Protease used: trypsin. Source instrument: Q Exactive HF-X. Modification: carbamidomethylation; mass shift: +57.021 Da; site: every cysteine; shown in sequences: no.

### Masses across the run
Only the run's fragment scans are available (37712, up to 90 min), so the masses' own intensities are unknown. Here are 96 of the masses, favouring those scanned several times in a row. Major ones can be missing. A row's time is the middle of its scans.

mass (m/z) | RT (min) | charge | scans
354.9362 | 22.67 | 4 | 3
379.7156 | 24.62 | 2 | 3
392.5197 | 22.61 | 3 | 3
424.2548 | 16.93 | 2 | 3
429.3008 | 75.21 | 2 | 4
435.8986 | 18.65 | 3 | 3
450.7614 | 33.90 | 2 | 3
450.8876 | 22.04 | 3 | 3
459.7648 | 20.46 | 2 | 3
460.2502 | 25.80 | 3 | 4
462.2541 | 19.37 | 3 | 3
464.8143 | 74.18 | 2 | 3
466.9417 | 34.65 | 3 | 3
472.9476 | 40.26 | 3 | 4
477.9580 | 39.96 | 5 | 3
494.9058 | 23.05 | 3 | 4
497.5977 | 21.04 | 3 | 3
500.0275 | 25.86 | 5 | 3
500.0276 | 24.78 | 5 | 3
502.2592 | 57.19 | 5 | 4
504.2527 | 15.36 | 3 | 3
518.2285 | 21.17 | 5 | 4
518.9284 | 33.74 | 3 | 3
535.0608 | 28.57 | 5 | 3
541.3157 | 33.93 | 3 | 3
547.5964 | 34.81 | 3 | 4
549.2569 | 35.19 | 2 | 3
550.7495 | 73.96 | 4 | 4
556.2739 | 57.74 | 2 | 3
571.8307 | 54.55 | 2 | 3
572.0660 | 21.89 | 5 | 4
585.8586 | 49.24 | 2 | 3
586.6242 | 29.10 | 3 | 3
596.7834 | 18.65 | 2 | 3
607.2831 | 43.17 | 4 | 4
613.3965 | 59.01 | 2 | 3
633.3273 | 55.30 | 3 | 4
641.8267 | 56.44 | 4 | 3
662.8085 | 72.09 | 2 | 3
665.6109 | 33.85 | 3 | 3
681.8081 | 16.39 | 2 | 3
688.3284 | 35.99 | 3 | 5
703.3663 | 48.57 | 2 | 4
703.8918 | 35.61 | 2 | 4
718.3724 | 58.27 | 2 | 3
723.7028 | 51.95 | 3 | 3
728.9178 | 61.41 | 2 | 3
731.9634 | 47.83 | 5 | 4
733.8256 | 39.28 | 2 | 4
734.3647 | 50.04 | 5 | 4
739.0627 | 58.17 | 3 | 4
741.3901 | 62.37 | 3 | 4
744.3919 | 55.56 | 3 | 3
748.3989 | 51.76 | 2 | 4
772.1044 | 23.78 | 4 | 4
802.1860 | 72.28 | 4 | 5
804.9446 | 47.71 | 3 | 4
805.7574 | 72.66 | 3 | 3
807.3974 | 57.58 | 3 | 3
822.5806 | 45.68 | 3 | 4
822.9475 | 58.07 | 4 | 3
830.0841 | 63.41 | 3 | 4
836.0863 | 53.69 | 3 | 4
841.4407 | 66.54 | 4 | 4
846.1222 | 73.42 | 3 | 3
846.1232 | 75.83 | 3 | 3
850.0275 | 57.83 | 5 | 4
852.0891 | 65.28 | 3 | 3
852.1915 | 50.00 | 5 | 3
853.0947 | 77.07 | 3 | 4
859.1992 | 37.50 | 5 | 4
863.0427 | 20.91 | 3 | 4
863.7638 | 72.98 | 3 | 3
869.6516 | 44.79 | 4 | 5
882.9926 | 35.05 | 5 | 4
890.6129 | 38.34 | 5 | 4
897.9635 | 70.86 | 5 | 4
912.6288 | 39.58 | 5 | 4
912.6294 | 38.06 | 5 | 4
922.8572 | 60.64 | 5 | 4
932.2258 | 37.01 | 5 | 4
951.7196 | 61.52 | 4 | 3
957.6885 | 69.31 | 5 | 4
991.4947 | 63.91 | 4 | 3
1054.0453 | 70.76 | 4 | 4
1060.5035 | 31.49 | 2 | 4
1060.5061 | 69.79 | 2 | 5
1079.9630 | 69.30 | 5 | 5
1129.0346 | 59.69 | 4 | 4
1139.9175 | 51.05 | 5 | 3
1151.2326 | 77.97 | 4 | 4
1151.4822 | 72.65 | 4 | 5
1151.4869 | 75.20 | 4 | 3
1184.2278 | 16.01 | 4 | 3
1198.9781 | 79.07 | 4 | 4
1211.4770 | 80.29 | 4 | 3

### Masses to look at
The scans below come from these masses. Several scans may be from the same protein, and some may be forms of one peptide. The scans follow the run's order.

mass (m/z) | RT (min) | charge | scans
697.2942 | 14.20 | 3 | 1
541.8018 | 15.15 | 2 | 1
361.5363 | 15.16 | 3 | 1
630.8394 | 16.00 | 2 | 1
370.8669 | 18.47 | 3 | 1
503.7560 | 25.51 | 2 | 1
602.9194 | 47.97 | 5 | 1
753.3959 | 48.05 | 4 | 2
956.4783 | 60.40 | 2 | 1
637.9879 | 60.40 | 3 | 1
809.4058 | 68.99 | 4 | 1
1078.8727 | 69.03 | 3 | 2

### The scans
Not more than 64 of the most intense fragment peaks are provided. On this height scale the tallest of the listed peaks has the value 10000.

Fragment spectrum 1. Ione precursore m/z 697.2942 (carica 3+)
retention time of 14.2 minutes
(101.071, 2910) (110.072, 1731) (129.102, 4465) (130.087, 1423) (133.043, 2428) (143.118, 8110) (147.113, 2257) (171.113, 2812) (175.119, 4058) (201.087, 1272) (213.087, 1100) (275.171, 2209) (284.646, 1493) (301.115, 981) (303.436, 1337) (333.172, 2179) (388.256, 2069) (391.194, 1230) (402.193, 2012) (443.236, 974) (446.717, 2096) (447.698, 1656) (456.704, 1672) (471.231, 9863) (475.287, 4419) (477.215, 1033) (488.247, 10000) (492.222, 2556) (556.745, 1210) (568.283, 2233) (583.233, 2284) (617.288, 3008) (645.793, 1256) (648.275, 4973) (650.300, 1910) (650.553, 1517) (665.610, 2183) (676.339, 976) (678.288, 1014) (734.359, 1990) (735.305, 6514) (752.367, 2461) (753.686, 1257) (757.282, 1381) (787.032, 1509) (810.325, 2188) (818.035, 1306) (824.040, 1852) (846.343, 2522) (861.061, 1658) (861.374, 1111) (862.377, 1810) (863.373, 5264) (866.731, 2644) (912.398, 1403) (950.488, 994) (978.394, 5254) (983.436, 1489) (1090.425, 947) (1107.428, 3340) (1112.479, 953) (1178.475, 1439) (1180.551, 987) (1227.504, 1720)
Explained peaks:
  175.119 y1
  391.194 y3
  488.247 y4
  648.275 y5
  735.305 y6
  863.373 y7
  978.394 y8
  1107.428 y9
  1178.475 y10
  810.325 y14^2
  471.231 b4
  568.283 b5
  284.646 b5^2
  333.172 b6^2
  752.367 b7
  912.398 b8
  456.704 b8^2
  983.436 b9
  492.222 b9^2
  1112.479 b10
  556.745 b10^2
  1227.504 b11
  678.288 b12^2
  846.343 y7-NH3
  734.359 b7-H2O
  447.698 b8-H2O^2
  101.071 a1
  443.236 a4
  201.087 int AE
  133.043 imm. C(cam)
Interpretation: QRGEPPSCAEDQSCPSER [high]

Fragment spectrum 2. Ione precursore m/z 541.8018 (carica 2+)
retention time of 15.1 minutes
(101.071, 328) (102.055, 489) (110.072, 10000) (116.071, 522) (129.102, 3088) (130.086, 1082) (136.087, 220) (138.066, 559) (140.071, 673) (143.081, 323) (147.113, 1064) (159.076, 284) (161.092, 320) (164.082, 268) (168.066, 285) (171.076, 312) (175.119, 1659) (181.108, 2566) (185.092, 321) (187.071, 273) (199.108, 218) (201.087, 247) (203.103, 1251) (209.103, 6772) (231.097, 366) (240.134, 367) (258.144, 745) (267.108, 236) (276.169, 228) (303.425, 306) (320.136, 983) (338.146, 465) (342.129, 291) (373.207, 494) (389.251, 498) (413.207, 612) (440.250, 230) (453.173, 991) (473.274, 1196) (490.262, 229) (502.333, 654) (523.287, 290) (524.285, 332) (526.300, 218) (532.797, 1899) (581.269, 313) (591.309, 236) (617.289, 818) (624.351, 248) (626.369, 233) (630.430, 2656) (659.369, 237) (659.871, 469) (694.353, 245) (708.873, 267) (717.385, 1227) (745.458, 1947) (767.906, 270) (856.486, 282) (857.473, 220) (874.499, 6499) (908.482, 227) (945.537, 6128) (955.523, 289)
Explained peaks:
  175.119 y1
  276.169 y2
  389.251 y3
  502.333 y4
  630.430 y5
  745.458 y6
  874.499 y7
  945.537 y8
  473.274 y8^2
  209.103 b2
  338.146 b3
  453.173 b4
  581.269 b5
  694.353 b6
  908.482 b8
  856.486 y7-H2O
  857.473 y7-NH3
  320.136 b3-H2O
  181.108 a2
  532.797 precursor-H2O^2
  201.087 int AE
  102.055 imm. E
  110.072 imm. H
Interpretation: HAEDKLITR [high]

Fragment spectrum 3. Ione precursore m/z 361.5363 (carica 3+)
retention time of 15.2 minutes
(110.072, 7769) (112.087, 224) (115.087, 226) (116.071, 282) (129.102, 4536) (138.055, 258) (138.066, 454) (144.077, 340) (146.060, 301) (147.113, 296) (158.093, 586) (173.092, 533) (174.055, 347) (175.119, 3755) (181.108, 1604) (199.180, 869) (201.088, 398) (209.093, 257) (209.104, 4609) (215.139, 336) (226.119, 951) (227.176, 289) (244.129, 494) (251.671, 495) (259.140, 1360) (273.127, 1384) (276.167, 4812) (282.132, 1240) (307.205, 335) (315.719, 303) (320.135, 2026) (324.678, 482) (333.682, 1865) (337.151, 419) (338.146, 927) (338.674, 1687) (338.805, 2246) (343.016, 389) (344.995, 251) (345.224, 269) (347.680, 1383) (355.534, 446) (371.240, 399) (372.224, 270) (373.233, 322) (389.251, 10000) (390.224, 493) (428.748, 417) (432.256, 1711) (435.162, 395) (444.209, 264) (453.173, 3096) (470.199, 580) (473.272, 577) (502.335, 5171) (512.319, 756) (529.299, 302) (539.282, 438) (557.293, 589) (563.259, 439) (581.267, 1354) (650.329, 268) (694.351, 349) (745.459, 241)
The same neutral mass as scan 2, at another charge and at about the same time. Shared peaks include scan 2's b5, b6, y1, y2, y3, y4, y6 and y8^2.
Explained peaks:
  175.119 y1
  276.167 y2
  389.251 y3
  502.335 y4
  251.671 y4^2
  315.719 y5^2
  745.459 y6
  373.233 y6^2
  473.272 y8^2
  209.104 b2
  338.146 b3
  453.173 b4
  581.267 b5
  694.351 b6
  347.680 b6^2
  158.093 y1-NH3
  259.140 y2-NH3
  371.240 y3-H2O
  372.224 y3-NH3
  307.205 y5-NH3^2
  428.748 y7-H2O^2
  320.135 b3-H2O
  435.162 b4-H2O
  563.259 b5-H2O
  282.132 b5-H2O^2
  338.674 b6-H2O^2
  181.108 a2
  355.534 precursor-H2O^3
  173.092 int AE-CO
  199.180 int LI-CO
  201.088 int AE
  215.139 int IT
  227.176 int LI
  244.129 int DK
  444.209 int AEDK
  110.072 imm. H
  112.087 imm. R-NH3
Interpretation: HAEDKLITR [high]

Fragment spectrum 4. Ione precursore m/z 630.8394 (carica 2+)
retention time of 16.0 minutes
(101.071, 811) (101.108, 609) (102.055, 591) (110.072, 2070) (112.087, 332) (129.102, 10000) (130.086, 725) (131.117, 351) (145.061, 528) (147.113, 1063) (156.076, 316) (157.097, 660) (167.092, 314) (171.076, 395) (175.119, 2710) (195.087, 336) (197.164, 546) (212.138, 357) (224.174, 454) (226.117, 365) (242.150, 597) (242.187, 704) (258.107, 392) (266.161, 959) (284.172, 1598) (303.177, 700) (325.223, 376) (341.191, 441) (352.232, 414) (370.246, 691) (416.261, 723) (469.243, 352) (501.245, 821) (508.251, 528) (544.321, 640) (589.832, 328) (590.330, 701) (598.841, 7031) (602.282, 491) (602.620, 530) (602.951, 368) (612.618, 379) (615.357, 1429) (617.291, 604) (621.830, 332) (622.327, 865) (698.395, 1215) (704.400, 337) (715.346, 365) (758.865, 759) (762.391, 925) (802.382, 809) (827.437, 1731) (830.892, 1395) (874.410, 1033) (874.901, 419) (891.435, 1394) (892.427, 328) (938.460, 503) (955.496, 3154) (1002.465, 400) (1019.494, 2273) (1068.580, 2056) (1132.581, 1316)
Explained peaks:
  175.119 y1
  303.177 y2
  416.261 y3
  544.321 y4
  615.357 y5
  762.391 y6
  891.435 y7
  1019.494 y8
  1132.581 y9
  242.187 b2
  370.246 b3
  698.395 y6-CH4SO
  827.437 y7-CH4SO
  874.410 y7-NH3
  955.496 y8-CH4SO
  1002.465 y8-NH3
  501.245 y8-H2O^2
  1068.580 y9-CH4SO
  224.174 b2-H2O
  352.232 b3-H2O
  101.108 a1
  598.841 precursor-CH4SO^2
  621.830 precursor-H2O^2
  622.327 precursor-NH3^2
  101.071 imm. Q
  102.055 imm. E
  112.087 imm. R-NH3
Interpretation: KLQEM(+15.99)AQIQR [high]

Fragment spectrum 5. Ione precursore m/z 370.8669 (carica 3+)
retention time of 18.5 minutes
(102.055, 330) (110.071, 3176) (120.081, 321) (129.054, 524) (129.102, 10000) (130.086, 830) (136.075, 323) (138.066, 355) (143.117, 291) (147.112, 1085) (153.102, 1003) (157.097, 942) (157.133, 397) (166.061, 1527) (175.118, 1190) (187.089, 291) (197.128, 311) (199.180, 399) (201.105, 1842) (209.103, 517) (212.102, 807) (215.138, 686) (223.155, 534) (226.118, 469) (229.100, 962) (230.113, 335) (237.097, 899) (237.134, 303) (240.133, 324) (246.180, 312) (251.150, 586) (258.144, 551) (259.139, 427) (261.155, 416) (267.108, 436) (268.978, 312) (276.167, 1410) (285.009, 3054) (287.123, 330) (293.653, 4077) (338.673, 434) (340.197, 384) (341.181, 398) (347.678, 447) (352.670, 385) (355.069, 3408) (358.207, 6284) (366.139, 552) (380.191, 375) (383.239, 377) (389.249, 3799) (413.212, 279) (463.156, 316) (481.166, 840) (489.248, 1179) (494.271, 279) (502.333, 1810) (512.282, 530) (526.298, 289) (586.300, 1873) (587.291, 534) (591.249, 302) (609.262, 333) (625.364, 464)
Relative to scan 2, this peptide measures about 27.99 Da heavier. Shared peaks include scan 2's y1, y2, y3 and y4. Shifted by that mass: that scan's b2 to 237.097, b3 to 366.139, b4 to 481.166, b5 to 609.262.
Explained peaks:
  175.118 y1
  276.167 y2
  389.249 y3
  502.333 y4
  166.061 b1
  237.097 b2
  366.139 b3
  481.166 b4
  609.262 b5
  259.139 y2-NH3
  463.156 b4-H2O
  591.249 b5-H2O
  352.670 b6-H2O^2
  138.066 a1
  209.103 a2
  102.055 imm. E
  110.071 imm. H
Interpretation: (+27.99)-HAEDKLITR [medium]

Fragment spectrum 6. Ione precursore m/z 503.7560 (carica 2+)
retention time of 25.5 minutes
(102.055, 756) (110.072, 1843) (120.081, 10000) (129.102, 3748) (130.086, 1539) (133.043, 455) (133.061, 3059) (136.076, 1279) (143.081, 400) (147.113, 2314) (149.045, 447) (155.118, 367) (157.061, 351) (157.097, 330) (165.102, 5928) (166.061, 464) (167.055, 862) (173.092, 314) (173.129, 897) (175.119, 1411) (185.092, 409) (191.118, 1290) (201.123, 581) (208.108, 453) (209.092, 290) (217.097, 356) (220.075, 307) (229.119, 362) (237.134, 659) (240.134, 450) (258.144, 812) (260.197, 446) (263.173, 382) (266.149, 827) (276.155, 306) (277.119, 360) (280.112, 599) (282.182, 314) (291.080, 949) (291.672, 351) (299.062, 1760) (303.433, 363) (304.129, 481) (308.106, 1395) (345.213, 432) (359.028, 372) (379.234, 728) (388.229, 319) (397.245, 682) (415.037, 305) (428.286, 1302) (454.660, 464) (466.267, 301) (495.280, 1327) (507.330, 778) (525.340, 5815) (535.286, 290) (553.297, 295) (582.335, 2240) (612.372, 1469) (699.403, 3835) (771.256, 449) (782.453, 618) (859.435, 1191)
Explained peaks:
  147.113 y1
  260.197 y2
  428.286 y4
  525.340 y5
  263.173 y5^2
  612.372 y6
  699.403 y7
  859.435 y8
  308.106 b2
  129.102 y1-H2O
  130.086 y1-NH3
  280.112 a2
  157.097 int SP-CO
  185.092 int SP
  266.149 int PPA
  282.182 int PAL
  379.234 int PPAL
  120.081 imm. F
  133.043 imm. C(cam)
Interpretation: FCSSPPALK [high]

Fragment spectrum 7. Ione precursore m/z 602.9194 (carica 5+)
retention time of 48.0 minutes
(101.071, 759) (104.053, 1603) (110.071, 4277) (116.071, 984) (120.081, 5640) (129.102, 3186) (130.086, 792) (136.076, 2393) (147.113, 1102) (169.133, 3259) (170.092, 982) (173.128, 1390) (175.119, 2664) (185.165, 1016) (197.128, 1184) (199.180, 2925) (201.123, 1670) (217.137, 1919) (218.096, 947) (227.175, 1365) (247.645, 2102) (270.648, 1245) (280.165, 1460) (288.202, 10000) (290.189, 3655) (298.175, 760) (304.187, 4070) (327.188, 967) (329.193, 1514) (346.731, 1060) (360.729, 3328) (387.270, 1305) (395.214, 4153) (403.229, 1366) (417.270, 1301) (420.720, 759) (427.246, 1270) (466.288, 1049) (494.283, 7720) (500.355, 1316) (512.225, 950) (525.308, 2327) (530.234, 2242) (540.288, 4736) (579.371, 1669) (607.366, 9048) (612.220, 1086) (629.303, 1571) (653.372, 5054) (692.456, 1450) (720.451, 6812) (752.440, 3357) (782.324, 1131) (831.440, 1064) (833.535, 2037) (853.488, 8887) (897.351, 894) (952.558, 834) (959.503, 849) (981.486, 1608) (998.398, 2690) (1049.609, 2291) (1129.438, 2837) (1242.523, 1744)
Explained peaks:
  175.119 y1
  288.202 y2
  403.229 y3
  540.288 y4
  270.648 y4^2
  653.372 y5
  327.188 y5^2
  752.440 y6
  853.488 y7
  427.246 y7^2
  952.558 y8
  1049.609 y9
  525.308 y9^2
  395.214 b3
  494.283 b4
  247.645 b4^2
  607.366 b5
  304.187 b5^2
  720.451 b6
  360.729 b6^2
  833.535 b7
  417.270 b7^2
  981.486 b18^2
  466.288 a4
  579.371 a5
  692.456 a6
  169.133 int PV-CO
  173.128 int VT-CO
  197.128 int PV
  199.180 int II-CO
  201.123 int VT
  227.175 int II
  280.165 int PVT-H2O
  298.175 int PVT
  104.053 imm. M
  110.071 imm. H
Interpretation: TRHVIIIMTDGLHNMGGDPVTVIHDIR [high]

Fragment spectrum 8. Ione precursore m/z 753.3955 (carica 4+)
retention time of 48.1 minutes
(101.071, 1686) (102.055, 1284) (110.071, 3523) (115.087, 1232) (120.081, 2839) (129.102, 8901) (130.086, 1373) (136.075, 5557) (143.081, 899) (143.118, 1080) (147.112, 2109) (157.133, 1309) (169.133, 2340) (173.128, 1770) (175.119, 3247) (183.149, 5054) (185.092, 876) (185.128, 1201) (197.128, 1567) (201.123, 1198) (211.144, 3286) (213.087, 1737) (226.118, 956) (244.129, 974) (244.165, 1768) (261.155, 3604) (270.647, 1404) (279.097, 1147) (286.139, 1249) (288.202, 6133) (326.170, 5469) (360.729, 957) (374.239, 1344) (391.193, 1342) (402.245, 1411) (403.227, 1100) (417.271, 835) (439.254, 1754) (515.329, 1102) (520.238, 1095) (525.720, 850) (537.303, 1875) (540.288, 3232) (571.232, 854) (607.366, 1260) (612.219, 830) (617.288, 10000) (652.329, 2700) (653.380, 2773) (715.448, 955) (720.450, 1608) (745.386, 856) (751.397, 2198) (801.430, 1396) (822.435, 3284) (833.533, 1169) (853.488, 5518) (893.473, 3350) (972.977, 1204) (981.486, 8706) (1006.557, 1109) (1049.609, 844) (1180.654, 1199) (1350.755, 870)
The same neutral mass as scan 7, at another charge and at about the same time. Recurring here: that scan's b18^2, y1, y2, y3, y4, y4^2, y7 and y9.
Explained peaks:
  175.119 y1
  288.202 y2
  403.227 y3
  540.288 y4
  270.647 y4^2
  853.488 y7
  1049.609 y9
  607.366 b5
  720.450 b6
  360.729 b6^2
  833.533 b7
  417.271 b7^2
  1180.654 b10
  1350.755 b12
  801.430 b14^2
  981.486 b18^2
  972.977 b18-NH3^2
  286.139 int DGL
  110.071 imm. H
Interpretation: TRHVIIIMTDGLHNMGGDPVTVIHDIR [high]

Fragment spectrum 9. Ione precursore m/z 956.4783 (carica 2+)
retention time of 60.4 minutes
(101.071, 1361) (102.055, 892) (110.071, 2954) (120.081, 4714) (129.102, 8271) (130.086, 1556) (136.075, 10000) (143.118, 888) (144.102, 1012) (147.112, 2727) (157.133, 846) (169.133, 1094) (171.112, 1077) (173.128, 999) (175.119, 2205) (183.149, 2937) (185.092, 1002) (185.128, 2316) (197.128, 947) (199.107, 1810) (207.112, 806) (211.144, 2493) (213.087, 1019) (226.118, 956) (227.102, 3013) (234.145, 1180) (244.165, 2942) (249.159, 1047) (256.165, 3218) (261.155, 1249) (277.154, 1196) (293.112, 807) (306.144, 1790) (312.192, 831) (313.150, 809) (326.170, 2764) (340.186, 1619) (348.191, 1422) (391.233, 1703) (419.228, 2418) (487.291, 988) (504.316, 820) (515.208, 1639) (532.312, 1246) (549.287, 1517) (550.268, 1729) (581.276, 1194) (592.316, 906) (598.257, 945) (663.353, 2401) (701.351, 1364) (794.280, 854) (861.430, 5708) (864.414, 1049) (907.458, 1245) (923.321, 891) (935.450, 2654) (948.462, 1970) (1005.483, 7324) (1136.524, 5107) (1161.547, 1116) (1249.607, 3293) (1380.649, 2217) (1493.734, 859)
Explained peaks:
  147.112 y1
  234.145 y2
  549.287 y5
  861.430 y8
  948.462 y9
  1005.483 y10
  1136.524 y11
  1249.607 y12
  1380.649 y13
  1493.734 y14
  864.414 y16^2
  185.128 b2
  256.165 b3
  419.228 b4
  532.312 b5
  663.353 b6
  129.102 y1-H2O
  130.086 y1-NH3
  157.133 a2
  391.233 a4
  504.316 a5
  185.092 int SP
  249.159 int YL-CO
  277.154 int YL
  306.144 int AAY
  313.150 int PSQ
  348.191 int AYL
  515.208 int PSQSD
  101.071 imm. Q
  136.075 imm. Y
Interpretation: LAAYLMLMGSPSQSDISK [high]

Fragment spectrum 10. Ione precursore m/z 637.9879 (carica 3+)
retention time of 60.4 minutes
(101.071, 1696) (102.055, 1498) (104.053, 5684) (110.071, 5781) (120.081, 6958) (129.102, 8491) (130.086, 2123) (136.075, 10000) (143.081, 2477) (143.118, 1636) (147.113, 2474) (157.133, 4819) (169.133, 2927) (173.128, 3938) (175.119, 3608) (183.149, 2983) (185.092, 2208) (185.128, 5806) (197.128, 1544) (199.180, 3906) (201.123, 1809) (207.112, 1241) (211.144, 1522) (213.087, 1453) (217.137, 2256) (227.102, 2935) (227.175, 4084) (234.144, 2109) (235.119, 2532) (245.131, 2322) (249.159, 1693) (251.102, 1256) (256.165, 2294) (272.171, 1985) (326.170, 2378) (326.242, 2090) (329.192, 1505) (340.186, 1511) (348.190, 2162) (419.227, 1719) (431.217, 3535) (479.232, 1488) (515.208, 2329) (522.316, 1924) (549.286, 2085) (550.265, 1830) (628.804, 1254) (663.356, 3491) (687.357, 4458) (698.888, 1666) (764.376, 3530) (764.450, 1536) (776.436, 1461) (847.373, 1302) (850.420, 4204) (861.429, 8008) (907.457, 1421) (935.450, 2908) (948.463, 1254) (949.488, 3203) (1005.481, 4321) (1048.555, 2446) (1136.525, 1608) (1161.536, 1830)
Same neutral mass as scan 9, at another charge and at about the same time. The peaks in common include that scan's b6, y1, y2, y5, y8, y9, y10 and y11.
Explained peaks:
  147.113 y1
  234.144 y2
  549.286 y5
  764.376 y7
  861.429 y8
  431.217 y8^2
  948.463 y9
  1005.481 y10
  1136.525 y11
  185.128 b2
  256.165 b3
  419.227 b4
  663.356 b6
  776.436 b7
  129.102 y1-H2O
  130.086 y1-NH3
  157.133 a2
  348.190 int AYL
  479.232 int AYLM
  515.208 int PSQSD
  101.071 imm. Q
  104.053 imm. M
  136.075 imm. Y
Interpretation: LAAYLMLMGSPSQSDISK [high]

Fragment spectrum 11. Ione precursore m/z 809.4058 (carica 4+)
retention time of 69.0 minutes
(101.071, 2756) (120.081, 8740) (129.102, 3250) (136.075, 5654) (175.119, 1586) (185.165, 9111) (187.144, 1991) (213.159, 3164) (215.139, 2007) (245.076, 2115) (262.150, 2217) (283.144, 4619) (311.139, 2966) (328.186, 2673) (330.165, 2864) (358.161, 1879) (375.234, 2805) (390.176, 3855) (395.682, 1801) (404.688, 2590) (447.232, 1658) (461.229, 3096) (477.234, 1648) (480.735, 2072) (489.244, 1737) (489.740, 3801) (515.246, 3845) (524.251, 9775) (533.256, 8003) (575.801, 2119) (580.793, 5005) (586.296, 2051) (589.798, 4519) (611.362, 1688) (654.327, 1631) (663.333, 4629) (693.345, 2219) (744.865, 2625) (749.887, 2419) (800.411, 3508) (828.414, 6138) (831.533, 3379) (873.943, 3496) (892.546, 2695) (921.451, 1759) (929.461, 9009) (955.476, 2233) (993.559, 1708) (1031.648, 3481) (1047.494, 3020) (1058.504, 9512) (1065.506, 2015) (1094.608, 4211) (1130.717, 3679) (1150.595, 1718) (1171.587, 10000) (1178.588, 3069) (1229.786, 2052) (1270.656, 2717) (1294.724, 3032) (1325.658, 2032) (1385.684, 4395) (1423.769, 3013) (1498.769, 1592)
Explained peaks:
  175.119 y1
  262.150 y2
  375.234 y3
  611.362 y5
  828.414 y7
  929.461 y8
  1058.504 y9
  1171.587 y10
  586.296 y10^2
  1270.656 y11
  1385.684 y12
  693.345 y12^2
  1498.769 y13
  749.887 y13^2
  800.411 y14^2
  873.943 y15^2
  955.476 y16^2
  404.688 b7^2
  921.451 b8
  461.229 b8^2
  489.740 b9^2
  1065.506 b10
  533.256 b10^2
  1178.588 b11
  589.798 b11^2
  1325.658 b12
  663.333 b12^2
  744.865 b13^2
  395.682 b7-H2O^2
  480.735 b9-H2O^2
  1047.494 b10-H2O
  524.251 b10-H2O^2
  580.793 b11-H2O^2
  654.327 b12-H2O^2
  1150.595 a11
  185.165 int VL-CO
  187.144 int TL-CO
  213.159 int VL
  215.139 int TL
  283.144 int FY-CO
  311.139 int FY
  328.186 int LDV
  330.165 int TLD
  477.234 int FTLD
  101.071 imm. Q
  120.081 imm. F
  136.075 imm. Y
Interpretation: EHRQEAGLGSLFYFTLDVLETGCHVLSR [high]
Likely interfering peptide: NFQVVSIPTLILFK (2+, m/z 809.98): b3 390.176, b4 489.244, y7 831.533, y9 1031.648, y10 1130.717, y11 1229.786

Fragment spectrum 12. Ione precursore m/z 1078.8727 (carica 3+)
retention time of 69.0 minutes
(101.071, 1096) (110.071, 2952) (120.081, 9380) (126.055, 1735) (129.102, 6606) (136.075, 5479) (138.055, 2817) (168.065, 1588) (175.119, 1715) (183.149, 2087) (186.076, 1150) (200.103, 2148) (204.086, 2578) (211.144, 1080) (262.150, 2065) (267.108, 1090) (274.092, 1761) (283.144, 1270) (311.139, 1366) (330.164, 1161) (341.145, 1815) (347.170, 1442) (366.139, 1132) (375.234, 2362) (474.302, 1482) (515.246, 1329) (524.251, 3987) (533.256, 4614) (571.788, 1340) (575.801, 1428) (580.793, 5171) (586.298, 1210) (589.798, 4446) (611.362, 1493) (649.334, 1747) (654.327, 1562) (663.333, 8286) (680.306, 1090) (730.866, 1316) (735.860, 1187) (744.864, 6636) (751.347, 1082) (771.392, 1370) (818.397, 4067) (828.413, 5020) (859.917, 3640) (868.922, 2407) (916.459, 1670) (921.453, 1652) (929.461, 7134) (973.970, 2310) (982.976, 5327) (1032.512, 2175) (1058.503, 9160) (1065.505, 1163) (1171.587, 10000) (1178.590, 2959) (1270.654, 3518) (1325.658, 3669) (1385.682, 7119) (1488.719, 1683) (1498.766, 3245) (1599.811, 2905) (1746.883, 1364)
The same neutral mass as scan 11, at another charge and at about the same time. The peaks in common include that scan's y7, y8, y9, y10, y10^2, y11, y12 and y13.
Explained peaks:
  175.119 y1
  262.150 y2
  375.234 y3
  474.302 y4
  611.362 y5
  771.392 y6
  828.413 y7
  929.461 y8
  1058.503 y9
  1171.587 y10
  586.298 y10^2
  1270.654 y11
  1385.682 y12
  1498.766 y13
  1599.811 y14
  1746.883 y15
  267.108 b2
  680.306 b5
  751.347 b6
  921.453 b8
  1065.505 b10
  533.256 b10^2
  1178.590 b11
  589.798 b11^2
  1325.658 b12
  663.333 b12^2
  1488.719 b13
  744.864 b13^2
  818.397 b14^2
  868.922 b15^2
  982.976 b17^2
  1032.512 b18^2
  524.251 b10-H2O^2
  580.793 b11-H2O^2
  654.327 b12-H2O^2
  735.860 b13-H2O^2
  859.917 b15-H2O^2
  916.459 b16-H2O^2
  973.970 b17-H2O^2
  283.144 int FY-CO
  311.139 int FY
  330.164 int TLD
  101.071 imm. Q
  110.071 imm. H
  120.081 imm. F
  136.075 imm. Y
Interpretation: EHRQEAGLGSLFYFTLDVLETGCHVLSR [high]

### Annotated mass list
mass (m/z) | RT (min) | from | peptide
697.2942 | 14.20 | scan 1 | QRGEPPSCAEDQSCPSER
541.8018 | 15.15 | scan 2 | HAEDKLITR
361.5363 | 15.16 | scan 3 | HAEDKLITR
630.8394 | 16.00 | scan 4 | KLQEM(+15.99)AQIQR
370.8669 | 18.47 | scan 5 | (+27.99)-HAEDKLITR (uncertain)
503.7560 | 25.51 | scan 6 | FCSSPPALK
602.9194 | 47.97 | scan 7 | TRHVIIIMTDGLHNMGGDPVTVIHDIR
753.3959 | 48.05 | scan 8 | TRHVIIIMTDGLHNMGGDPVTVIHDIR
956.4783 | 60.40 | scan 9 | LAAYLMLMGSPSQSDISK
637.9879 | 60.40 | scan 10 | LAAYLMLMGSPSQSDISK
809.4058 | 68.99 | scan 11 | EHRQEAGLGSLFYFTLDVLETGCHVLSR
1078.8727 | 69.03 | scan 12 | EHRQEAGLGSLFYFTLDVLETGCHVLSR